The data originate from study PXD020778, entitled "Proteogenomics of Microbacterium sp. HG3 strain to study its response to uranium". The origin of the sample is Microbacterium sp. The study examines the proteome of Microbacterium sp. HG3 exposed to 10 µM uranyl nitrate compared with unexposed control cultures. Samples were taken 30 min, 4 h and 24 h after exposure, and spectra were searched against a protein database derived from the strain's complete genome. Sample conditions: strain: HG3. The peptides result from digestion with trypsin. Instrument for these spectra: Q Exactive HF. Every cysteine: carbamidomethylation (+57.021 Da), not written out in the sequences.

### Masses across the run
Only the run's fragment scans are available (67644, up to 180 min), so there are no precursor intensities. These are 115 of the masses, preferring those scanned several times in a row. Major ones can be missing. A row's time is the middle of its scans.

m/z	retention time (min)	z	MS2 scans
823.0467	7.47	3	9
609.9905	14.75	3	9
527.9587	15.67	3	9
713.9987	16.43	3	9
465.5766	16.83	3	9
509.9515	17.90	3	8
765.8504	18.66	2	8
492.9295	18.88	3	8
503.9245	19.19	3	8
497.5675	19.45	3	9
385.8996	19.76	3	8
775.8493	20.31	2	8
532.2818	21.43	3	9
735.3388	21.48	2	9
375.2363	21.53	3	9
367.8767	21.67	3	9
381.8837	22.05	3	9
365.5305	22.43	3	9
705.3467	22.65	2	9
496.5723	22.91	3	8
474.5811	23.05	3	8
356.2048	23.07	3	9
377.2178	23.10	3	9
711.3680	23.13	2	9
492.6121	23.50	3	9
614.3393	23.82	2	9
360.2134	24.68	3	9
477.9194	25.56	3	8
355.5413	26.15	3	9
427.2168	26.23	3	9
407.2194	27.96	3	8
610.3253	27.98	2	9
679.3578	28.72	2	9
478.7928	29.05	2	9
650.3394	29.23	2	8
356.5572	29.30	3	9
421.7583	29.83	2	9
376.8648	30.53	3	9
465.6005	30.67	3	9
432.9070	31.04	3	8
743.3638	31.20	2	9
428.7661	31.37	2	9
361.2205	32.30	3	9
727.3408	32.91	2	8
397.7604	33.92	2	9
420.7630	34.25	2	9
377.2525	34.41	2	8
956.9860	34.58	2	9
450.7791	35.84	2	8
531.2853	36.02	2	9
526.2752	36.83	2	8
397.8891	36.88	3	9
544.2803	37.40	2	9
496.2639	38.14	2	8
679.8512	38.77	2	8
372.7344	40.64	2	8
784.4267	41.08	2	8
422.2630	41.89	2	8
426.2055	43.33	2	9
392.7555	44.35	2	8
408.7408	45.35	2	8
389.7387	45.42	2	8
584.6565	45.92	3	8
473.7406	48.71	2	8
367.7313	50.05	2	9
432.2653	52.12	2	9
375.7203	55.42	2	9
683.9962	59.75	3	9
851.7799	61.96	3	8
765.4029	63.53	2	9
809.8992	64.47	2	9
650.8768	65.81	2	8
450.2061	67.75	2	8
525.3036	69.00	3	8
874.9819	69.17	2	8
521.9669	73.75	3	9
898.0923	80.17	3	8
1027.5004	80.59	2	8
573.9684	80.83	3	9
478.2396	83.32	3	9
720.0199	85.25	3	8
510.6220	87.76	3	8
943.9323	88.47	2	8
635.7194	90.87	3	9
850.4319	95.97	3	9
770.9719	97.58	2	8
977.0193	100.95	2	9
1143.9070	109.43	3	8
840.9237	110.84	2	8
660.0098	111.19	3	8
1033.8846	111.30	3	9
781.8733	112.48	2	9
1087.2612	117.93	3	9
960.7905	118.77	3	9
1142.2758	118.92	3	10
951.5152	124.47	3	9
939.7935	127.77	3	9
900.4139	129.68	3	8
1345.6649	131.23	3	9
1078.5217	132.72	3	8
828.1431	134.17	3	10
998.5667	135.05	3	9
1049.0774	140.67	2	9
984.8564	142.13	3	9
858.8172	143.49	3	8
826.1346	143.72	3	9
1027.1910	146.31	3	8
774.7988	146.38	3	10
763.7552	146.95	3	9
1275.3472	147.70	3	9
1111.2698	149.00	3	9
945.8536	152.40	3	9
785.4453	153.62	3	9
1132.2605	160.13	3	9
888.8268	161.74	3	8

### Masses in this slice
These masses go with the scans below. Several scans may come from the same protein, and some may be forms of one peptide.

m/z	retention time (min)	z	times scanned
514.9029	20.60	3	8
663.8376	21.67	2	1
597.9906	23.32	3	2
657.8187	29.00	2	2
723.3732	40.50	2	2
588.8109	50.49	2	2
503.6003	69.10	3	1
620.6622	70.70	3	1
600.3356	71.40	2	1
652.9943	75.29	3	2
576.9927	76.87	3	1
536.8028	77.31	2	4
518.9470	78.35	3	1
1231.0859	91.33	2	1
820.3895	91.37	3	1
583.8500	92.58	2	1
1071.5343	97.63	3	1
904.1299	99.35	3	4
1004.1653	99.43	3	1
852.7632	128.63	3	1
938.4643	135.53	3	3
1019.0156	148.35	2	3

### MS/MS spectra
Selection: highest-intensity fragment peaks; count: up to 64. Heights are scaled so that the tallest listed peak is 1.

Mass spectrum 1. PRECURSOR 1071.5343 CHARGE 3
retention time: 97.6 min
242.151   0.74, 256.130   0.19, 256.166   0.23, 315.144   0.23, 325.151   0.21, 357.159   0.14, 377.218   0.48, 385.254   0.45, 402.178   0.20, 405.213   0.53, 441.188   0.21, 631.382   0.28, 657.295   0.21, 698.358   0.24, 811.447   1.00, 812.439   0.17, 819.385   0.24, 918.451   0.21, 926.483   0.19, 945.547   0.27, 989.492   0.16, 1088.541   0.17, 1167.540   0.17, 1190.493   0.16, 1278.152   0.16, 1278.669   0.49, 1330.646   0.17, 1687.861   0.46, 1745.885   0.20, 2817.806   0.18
Top candidate: AGWSGPTPLGTLEYVDRETLAADLGTVHER via the M+1 peak - weak, 60%
Fragment matches:
internal GPT 256.130
internal LAA 256.166
b3 315.144
b4 402.178
b5-H2O 441.188
b7 657.295
y6 698.358
y7 811.447
y8 926.483
y23^2+ 1278.152

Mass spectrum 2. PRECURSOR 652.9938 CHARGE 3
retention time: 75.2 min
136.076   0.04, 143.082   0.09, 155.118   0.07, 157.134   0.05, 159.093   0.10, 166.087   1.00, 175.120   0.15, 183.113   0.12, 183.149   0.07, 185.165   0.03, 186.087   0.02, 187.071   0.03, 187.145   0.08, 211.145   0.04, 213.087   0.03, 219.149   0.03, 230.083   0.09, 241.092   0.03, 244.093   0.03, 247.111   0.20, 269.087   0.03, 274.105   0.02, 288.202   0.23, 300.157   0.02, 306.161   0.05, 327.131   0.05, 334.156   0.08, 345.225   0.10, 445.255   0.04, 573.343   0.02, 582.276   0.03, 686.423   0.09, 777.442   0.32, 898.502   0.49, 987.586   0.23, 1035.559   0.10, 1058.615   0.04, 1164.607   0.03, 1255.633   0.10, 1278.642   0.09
Top candidate: VM[Oxidation]WFVNEHPDLVEGIR - very strong, 99%
Fragment matches:
imm W 159.093
y1 175.120
b2-CH4SO 183.113
b2 247.111
y2 288.202
internal EGI 300.157
y3 345.225
y5 573.343
y6 686.423
y8 898.502
y9 1035.559
y10 1164.607
y11 1278.642

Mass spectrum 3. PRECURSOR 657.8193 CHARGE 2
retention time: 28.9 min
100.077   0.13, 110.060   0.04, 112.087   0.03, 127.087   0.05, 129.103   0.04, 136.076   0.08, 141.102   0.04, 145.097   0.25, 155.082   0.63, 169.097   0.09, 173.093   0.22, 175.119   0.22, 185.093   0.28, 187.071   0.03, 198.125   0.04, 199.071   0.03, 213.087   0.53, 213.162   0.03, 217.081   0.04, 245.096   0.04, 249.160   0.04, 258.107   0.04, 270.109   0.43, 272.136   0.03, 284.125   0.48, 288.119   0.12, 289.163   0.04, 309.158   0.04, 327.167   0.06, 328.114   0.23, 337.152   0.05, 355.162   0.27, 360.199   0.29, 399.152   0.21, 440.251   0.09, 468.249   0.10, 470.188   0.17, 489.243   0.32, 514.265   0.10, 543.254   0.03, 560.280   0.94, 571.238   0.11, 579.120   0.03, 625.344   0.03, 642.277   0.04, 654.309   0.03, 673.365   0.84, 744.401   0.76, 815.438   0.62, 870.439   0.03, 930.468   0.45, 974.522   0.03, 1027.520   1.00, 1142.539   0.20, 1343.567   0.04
Top candidate: ATDPDAALAEANR - very strong, 99%
Fragment matches:
imm R-NH3 112.087
a2 145.097
b2-H2O 155.082
b2 173.093
y1 175.119
internal DP-CO 185.093
internal DA 187.071
internal TD-H2O 199.071
internal DP 213.087
internal TD 217.081
internal DAA 258.107
b3-H2O 270.109
y2-NH3 272.136
internal PDA 284.125
b3 288.119
y2 289.163
internal DPD 328.114
internal PDAA 355.162
y3 360.199
internal DPDA 399.152
internal PDAAL 468.249
y4 489.243
y10^2+ 514.265
y5-NH3 543.254
y5 560.280
b6 571.238
b7 642.277
y6 673.365
y7 744.401
y8 815.438
y9 930.468
y10 1027.520
y11 1142.539

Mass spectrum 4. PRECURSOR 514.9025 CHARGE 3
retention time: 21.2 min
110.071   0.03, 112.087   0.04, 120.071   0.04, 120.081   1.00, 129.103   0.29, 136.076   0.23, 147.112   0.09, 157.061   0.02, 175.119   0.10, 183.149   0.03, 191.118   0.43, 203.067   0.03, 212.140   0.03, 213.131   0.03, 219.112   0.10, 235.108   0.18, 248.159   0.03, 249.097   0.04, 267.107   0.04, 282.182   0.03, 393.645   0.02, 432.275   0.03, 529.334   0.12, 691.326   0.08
Top candidate: no reliable match

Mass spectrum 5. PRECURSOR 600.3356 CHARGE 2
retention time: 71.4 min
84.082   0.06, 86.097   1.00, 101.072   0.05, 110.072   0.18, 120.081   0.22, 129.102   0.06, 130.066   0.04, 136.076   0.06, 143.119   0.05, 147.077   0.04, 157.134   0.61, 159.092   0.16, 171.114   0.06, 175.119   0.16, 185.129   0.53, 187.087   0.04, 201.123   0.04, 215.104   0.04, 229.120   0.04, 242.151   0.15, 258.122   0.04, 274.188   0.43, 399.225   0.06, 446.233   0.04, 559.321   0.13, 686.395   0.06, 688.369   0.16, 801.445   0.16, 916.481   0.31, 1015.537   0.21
Top candidate: ALVDIEIGDVR - weak, 50%; else AIVDIEIGDVR - weak, 50%
The sequence fits with Ile and with Leu.
Fragment matches (best match):
imm L/I 86.097
internal IG-CO 143.119
a2 157.134
internal IG 171.114
y1 175.119
b2 185.129
internal DI-CO 201.123
internal VD 215.104
internal DI 229.120
y2 274.188
b4 399.225
y4 446.233
y5 559.321
y6 688.369
y7 801.445
y8 916.481
y9 1015.537

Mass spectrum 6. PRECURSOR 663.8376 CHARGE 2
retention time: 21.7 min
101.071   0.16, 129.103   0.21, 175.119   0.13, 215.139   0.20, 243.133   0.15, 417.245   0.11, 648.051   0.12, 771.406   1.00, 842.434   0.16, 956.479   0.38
Top candidate: LEQNAPQELER - very strong, 99%
Fragment matches:
imm Q 101.071
y1 175.119
a2 215.139
b2 243.133
y3 417.245
y6 771.406
y7 842.434
y8 956.479

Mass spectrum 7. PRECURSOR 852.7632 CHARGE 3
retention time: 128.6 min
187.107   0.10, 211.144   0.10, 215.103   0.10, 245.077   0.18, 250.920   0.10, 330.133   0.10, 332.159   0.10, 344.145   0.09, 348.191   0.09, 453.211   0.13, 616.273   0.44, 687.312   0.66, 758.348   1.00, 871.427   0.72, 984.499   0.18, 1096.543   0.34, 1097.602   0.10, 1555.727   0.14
Top candidate: not identified

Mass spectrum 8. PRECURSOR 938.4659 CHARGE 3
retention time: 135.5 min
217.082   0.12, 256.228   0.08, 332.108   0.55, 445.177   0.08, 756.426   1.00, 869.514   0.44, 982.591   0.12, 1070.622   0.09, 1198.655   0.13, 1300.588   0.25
Top candidate: TDDLGEDDLRAVWEESILPLLEER - strong, 90%
Fragment matches:
b2 217.082
b3 332.108
y6 756.426
y7 869.514
y8 982.591
y10 1198.655
b12 1300.588

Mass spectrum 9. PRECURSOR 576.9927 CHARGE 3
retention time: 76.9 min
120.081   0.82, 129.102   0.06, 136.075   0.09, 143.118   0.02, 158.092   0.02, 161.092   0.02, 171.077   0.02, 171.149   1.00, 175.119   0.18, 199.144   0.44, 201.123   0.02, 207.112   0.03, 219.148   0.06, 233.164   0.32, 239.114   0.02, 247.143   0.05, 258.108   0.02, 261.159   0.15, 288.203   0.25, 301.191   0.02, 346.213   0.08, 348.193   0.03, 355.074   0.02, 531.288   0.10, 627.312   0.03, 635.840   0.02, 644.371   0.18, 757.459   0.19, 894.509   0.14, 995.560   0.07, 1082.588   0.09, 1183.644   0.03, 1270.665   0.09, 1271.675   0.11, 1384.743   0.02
Top candidate: VVFLSTSTHLLNELR - very strong, 99%
Fragment matches:
imm F 120.081
y1-NH3 158.092
a2 171.149
y1 175.119
b2 199.144
internal LS 201.123
internal VF-CO 219.148
internal FL-CO 233.164
internal TH 239.114
internal VF 247.143
internal FL 261.159
y2 288.203
b3 346.213
internal FLS 348.193
y4 531.288
y11^2+ 635.840
y5 644.371
y6 757.459
y7 894.509
y8 995.560
y9 1082.588
y10 1183.644
y11 1270.665
y11 isotope 1271.675

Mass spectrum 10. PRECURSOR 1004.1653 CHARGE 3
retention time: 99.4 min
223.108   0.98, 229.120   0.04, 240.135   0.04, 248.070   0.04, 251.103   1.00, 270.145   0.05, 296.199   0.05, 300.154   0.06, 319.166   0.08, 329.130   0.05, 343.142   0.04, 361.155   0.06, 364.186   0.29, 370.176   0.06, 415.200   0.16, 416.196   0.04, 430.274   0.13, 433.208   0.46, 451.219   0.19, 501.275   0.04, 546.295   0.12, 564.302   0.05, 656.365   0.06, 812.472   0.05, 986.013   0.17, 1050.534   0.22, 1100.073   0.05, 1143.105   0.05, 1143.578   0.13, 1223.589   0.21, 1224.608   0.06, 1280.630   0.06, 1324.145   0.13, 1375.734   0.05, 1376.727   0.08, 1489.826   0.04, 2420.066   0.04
Top candidate: no reliable match
Seems to contain ions of: SYLSLCSVEGGMEIEELAVERPEALAR (3+, m/z 1003.50): b2 251.103, b3 364.186, y4 430.274, b4 451.219, b5 564.302, y7 812.472

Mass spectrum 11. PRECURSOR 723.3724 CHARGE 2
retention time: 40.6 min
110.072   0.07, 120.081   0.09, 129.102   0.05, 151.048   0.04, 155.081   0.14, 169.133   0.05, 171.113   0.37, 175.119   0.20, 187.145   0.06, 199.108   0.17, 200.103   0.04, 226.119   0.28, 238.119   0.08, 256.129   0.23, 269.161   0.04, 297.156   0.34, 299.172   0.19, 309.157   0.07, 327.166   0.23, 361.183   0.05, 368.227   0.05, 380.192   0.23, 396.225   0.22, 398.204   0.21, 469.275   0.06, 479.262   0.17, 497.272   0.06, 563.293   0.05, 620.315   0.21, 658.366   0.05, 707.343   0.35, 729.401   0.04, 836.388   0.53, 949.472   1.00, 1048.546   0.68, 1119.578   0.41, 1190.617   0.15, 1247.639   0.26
Top candidate: TPGAAVIESGPAGYR - very strong, 99%
Fragment matches:
internal PG 155.081
a2 171.113
y1 175.119
b2 199.108
internal GAA 200.103
internal PGA 226.119
b3-H2O 238.119
b3 256.129
internal PGAA 297.156
a4 299.172
b4-H2O 309.157
b4 327.166
b5-H2O 380.192
internal PGAAV 396.225
b5 398.204
a6 469.275
b6-H2O 479.262
b6 497.272
y5 563.293
y6 620.315
y7 707.343
y8 836.388
y9 949.472
y10 1048.546
y11 1119.578
y12 1190.617
y13 1247.639

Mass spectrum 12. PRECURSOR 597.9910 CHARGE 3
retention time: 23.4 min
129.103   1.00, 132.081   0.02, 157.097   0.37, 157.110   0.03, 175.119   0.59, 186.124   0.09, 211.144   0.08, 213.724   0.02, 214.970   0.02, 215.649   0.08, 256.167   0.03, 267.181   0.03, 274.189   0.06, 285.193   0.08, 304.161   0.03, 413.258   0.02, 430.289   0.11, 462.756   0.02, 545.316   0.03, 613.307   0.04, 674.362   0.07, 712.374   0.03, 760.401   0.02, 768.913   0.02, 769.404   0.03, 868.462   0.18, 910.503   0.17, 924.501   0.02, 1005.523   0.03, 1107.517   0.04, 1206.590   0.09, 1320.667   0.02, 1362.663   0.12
Top candidate: GVVGGNLRDHIEDVRR - very strong, 99%
Fragment matches:
a2 129.103
b2 157.097
y1-H2O 157.110
y1 175.119
y3^2+ 215.649
b3 256.167
y3-NH3 413.258
y3 430.289
y7^2+ 462.756
y4 545.316
y5 674.362
y13-NH3^2+ 760.401
y13^2+ 768.913
b9 868.462
y7 924.501
b10 1005.523
b13 1362.663

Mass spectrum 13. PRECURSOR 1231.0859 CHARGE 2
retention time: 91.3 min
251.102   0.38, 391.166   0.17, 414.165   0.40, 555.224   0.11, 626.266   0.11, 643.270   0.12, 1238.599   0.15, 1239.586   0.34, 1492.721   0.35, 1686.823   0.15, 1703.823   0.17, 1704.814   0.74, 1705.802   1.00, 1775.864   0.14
Top candidate: SYYISAAPDGPVSFGQLDSIEDK via the M+2 peak - weak, 40%; else SYYISAAPDGPVSFGQ[Deamidated]LDSIEDK via the M+1 peak - very weak, 20%
The 1 Da shift has two readings: isotope or deamidation.
Fragment matches (best match):
b2 251.102
b3 414.165
y11 1238.599
y16 1703.823
y16 isotope 1704.814

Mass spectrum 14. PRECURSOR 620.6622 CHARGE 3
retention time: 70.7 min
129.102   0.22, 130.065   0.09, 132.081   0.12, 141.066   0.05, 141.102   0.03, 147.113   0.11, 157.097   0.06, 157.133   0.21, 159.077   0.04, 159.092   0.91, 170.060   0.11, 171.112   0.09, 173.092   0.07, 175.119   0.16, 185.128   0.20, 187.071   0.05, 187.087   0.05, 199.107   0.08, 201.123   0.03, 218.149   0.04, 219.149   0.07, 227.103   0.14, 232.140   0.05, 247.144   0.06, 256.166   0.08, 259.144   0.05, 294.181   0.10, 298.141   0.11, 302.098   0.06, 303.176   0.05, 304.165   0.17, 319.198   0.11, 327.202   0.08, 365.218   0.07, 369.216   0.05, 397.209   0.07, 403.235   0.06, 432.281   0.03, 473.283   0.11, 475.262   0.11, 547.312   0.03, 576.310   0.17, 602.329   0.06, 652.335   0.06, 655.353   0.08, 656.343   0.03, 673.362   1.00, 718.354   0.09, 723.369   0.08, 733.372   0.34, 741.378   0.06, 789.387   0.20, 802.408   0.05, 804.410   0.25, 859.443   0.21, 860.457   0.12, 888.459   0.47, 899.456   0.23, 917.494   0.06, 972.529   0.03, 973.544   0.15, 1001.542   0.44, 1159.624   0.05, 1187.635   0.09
Top candidate: LADRFDAVIWPTATQR - very strong, 99%
Fragment matches:
a2 157.133
internal AD-CO 159.077
imm W 159.092
internal AV 171.112
internal TA 173.092
y1 175.119
b2 185.128
internal AD 187.071
internal PT 199.107
y2 303.176
y4 475.262
y5 576.310
y6-H2O 655.353
y6-NH3 656.343
y6 673.362
b6 718.354
b7 789.387
y7 859.443
a8 860.457
b8 888.459
y8 972.529
a9 973.544
b9 1001.542
Looks chimeric with: GVFVLAATSNPEAEGLQR (3+, m/z 620.33): b2 157.097, b3 304.165, b4 403.235, y4 473.283, y5 602.329, y7 802.408, y8 899.456

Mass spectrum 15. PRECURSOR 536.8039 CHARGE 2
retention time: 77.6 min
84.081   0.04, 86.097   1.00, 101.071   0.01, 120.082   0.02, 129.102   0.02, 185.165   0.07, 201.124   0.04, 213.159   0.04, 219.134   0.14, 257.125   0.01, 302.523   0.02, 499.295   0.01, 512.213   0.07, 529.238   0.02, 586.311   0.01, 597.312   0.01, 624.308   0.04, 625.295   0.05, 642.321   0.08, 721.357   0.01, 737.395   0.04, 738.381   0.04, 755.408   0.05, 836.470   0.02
Top candidate: QQTNGLLVLS - very strong, 99%
Fragment matches:
imm L/I 86.097
a1 101.071
internal LV-CO 185.165
y2-H2O 201.124
internal LV 213.159
y2 219.134
b2 257.125
b5-NH3 512.213
b5 529.238
b6-H2O 624.308
b6-NH3 625.295
b6 642.321
b7-H2O 737.395
b7-NH3 738.381
b7 755.408
b8-H2O 836.470

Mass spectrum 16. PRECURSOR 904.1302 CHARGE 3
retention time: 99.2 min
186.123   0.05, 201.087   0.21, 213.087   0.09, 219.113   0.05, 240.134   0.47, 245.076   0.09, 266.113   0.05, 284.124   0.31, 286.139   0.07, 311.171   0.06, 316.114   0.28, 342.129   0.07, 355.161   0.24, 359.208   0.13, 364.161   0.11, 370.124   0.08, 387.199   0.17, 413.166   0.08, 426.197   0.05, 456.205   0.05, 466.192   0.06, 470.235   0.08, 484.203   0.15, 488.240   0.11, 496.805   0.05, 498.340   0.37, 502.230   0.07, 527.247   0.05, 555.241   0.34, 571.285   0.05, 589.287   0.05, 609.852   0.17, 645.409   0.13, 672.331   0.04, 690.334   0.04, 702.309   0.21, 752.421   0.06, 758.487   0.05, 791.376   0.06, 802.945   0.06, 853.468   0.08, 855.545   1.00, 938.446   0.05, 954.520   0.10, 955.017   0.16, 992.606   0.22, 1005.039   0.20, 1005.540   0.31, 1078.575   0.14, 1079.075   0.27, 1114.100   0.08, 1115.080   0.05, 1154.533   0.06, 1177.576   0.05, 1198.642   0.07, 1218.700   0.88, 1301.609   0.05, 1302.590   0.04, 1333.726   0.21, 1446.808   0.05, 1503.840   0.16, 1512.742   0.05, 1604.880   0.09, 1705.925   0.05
Top candidate: AEDPAAFTTTTTGLDPEHPLFPLIR - very strong, 99%
Fragment matches:
b2 201.087
internal DP 213.087
internal AF 219.113
internal PAA 240.134
internal ED 245.076
internal DPA 284.124
internal GLD 286.139
b3 316.114
internal EDP 342.129
internal DPAA 355.161
internal PEH 364.161
b4 413.166
b5-H2O 466.192
b5 484.203
y8^2+ 496.805
y4 498.340
a6 527.247
b6 555.241
y10^2+ 609.852
y5 645.409
b7 702.309
y13^2+ 752.421
y6 758.487
y14^2+ 802.945
y15^2+ 853.468
y7 855.545
y17^2+ 954.520
y17^2+ isotope 955.017
y8 992.606
y18^2+ 1005.039
y18^2+ isotope 1005.540
y19^2+ 1078.575
y19^2+ isotope 1079.075
y20^2+ 1114.100
y10 1218.700
y11 1333.726
y12 1446.808
y13 1503.840
y14 1604.880
y15 1705.925

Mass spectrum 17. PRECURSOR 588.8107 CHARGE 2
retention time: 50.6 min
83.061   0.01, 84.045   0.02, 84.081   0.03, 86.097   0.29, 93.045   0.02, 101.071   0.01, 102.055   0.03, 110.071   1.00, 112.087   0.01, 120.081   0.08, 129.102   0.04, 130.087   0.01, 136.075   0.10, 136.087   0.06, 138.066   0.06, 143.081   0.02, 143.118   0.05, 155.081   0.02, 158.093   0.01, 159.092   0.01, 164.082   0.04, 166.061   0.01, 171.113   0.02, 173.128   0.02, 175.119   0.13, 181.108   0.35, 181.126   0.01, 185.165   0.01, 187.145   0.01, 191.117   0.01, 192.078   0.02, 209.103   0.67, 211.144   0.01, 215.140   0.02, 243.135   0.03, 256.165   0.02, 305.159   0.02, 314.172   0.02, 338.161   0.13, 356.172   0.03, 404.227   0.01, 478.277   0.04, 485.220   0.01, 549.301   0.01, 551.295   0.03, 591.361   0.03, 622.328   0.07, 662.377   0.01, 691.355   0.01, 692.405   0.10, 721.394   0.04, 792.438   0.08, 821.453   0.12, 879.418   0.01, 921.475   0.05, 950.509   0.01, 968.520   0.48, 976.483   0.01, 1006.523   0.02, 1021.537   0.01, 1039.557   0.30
Top candidate: HAFETLGVFR - very strong, 99%
Fragment matches:
imm E-H2O 84.045
imm L/I 86.097
imm E 102.055
imm H 110.071
imm R-NH3 112.087
imm F 120.081
internal LG-CO 143.118
y1-NH3 158.093
internal LG 171.113
y1 175.119
a2 181.108
internal TL-CO 187.145
b2 209.103
internal TL 215.140
y2-NH3 305.159
b3-H2O 338.161
b3 356.172
y3-NH3 404.227
y4 478.277
y5 591.361
y6 692.405
y7 821.453
y8-H2O 950.509
y8 968.520
y9-H2O 1021.537
y9 1039.557

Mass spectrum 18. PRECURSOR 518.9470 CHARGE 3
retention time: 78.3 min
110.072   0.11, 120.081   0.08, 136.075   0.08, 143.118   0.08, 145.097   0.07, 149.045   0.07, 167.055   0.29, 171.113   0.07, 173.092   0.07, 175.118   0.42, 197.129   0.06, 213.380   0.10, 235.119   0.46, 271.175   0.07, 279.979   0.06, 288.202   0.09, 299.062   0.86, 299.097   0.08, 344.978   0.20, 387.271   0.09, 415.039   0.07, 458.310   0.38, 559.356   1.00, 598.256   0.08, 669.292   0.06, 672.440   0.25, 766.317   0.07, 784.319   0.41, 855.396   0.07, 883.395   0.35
Top candidate: PHTFDADVITAVLR - very strong, 99%
Fragment matches:
imm H 110.072
imm F 120.081
internal AV-CO 143.118
internal TA-CO 145.097
internal AV 171.113
internal TA 173.092
y1 175.118
b2 235.119
y2-NH3 271.175
y2 288.202
y3 387.271
y4 458.310
y5 559.356
b5 598.256
b6 669.292
y6 672.440
b7-H2O 766.317
b7 784.319
a8 855.396
b8 883.395

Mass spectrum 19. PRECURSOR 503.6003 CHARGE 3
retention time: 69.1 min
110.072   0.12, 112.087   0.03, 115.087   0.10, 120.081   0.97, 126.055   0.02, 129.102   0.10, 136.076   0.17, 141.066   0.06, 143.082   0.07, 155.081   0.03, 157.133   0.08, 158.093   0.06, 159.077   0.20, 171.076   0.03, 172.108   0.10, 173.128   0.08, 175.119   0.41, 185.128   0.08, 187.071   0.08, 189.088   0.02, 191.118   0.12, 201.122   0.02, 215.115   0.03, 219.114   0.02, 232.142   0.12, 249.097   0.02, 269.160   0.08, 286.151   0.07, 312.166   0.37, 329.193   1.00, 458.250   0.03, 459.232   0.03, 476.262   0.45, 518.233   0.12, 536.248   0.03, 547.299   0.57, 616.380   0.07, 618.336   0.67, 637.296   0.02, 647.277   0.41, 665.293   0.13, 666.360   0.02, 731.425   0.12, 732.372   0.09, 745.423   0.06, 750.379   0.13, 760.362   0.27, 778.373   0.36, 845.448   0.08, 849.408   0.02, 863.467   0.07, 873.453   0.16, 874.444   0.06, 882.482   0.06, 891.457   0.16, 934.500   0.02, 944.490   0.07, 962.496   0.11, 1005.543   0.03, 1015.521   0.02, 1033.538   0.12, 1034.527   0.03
Top candidate: ESYRELLAAFPGR - very strong, 99%
Fragment matches:
imm R-NH3 112.087
internal AA-CO 115.087
imm F 120.081
imm Y 136.076
internal AA 143.082
internal PG 155.081
internal LA-CO 157.133
y1-NH3 158.093
y1 175.119
internal LA 185.128
a2 189.088
internal AF-CO 191.118
y2-NH3 215.115
internal AF 219.114
y2 232.142
internal RE 286.151
y3-NH3 312.166
y3 329.193
y4-H2O 458.250
y4-NH3 459.232
y4 476.262
b4-H2O 518.233
b4 536.248
y5 547.299
y6 618.336
a5 637.296
b5-H2O 647.277
b5 665.293
y7 731.425
a6 750.379
b6-H2O 760.362
b6 778.373
a7 863.467
b7-H2O 873.453
b7 891.457
a8 934.500
b8-H2O 944.490
b8 962.496
a9 1005.543
b9-H2O 1015.521
b9 1033.538

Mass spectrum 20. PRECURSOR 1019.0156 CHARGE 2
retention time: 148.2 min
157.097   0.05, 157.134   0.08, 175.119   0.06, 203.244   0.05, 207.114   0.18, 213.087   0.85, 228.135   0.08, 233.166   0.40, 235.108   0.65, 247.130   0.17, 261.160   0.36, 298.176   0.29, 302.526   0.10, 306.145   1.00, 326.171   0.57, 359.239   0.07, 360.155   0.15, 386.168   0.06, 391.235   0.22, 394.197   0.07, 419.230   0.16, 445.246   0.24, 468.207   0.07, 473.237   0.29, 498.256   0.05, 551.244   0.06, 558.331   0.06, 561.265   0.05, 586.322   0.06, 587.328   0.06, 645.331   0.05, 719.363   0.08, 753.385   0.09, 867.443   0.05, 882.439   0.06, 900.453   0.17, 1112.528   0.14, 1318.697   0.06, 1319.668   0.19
Top candidate: YAAIPGTPDTALFPDIFLD - strong, 90%
Fragment matches:
a2 207.114
b2 235.108
y2 247.130
b3 306.145
internal PDI 326.171
internal FPD 360.155
a4 391.235
y3 394.197
b4 419.230
internal PGTPD 468.207
internal LFPD 473.237
internal PDTAL 498.256
internal PDIFL 586.322
y6 719.363

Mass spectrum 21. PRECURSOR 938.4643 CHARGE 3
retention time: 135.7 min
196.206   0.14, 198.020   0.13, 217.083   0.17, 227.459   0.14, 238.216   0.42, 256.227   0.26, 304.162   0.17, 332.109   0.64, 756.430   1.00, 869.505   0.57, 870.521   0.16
Same precursor as scan 8 and at about the same time. Recurring here: scan 8's b2, b3, y6 and y7.
Top candidate: TDDLGEDDLRAVWEESILPLLEER - weak, 60%
Fragment matches:
b2 217.083
y2 304.162
b3 332.109
y6 756.430
y7 869.505

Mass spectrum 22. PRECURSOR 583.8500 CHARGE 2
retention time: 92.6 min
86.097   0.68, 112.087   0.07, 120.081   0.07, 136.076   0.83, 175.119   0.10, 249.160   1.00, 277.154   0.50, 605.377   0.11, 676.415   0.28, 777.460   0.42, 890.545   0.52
Top candidate: YLLTAALVFR - very strong, 99%
Fragment matches:
imm L/I 86.097
imm R-NH3 112.087
imm F 120.081
imm Y 136.076
y1 175.119
a2 249.160
b2 277.154
y5 605.377
y6 676.415
y7 777.460
y8 890.545

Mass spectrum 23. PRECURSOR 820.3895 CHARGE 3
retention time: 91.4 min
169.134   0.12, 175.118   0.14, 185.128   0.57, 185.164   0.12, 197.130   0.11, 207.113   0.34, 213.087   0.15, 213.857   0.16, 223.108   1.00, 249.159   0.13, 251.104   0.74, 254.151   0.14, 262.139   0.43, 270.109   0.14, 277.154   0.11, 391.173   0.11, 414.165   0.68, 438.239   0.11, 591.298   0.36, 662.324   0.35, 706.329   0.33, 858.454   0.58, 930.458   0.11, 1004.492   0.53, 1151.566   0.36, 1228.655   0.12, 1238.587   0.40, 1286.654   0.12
Top candidate: SYYISAAPDGPVSFGQLDSIEDK - strong, 90%
Fragment matches:
internal PV-CO 169.134
internal PV 197.130
internal PD 213.087
a2 223.108
internal YI-CO 249.159
b2 251.104
internal GPV 254.151
y2 262.139
internal PDG 270.109
internal YI 277.154
b3 414.165
y5 591.298
y6 706.329
y8-NH3 930.458
y9 1004.492
y10 1151.566
y11 1238.587

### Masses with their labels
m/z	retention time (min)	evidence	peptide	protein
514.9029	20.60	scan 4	unassigned	-
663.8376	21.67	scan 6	LEQNAPQELER	TPM domain-containing protein (A0AAJ5V928)
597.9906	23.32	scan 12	GVVGGNLRDHIEDVRR	-
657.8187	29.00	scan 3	ATDPDAALAEANR	TPM domain-containing protein (A0AAJ5V928)
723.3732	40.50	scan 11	TPGAAVIESGPAGYR	-
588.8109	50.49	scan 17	HAFETLGVFR	GNAT family N-acetyltransferase (A0ACD4B3J4)
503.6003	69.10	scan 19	ESYRELLAAFPGR	-
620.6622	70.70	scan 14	LADRFDAVIWPTATQR	-
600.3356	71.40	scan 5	ALVDIEIGDVR (I or L uncertain)	-
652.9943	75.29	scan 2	VM[Oxidation]WFVNEHPDLVEGIR	3-hydroxyisobutyryl-CoA hydrolase (A0A4Y4B730)
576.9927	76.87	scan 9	VVFLSTSTHLLNELR	-
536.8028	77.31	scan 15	QQTNGLLVLS	-
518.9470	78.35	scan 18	PHTFDADVITAVLR	-
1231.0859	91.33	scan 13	SYYISAAPDGPVSFGQLDSIEDK via the M+2 peak (only a guess)	TPM domain-containing protein (A0AAJ5V928), if the peptide is right
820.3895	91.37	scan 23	SYYISAAPDGPVSFGQLDSIEDK	TPM domain-containing protein (A0AAJ5V928)
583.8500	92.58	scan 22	YLLTAALVFR	-
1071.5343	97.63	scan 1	AGWSGPTPLGTLEYVDRETLAADLGTVHER via the M+1 peak (uncertain)	-
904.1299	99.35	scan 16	AEDPAAFTTTTTGLDPEHPLFPLIR	-
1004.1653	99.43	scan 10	unassigned	-
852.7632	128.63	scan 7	unassigned	-
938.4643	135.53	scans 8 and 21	TDDLGEDDLRAVWEESILPLLEER	-
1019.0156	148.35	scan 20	YAAIPGTPDTALFPDIFLD	-

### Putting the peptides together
- Scans 3, 6 and 23: 3 peptides of TPM domain-containing protein (PWF71_10320, A0AAJ5V928, Microbacterium maritypicum). These scans cover residues 110-132, 318-328 and 562-574 of its 680 residues. Scan 13 may belong here too.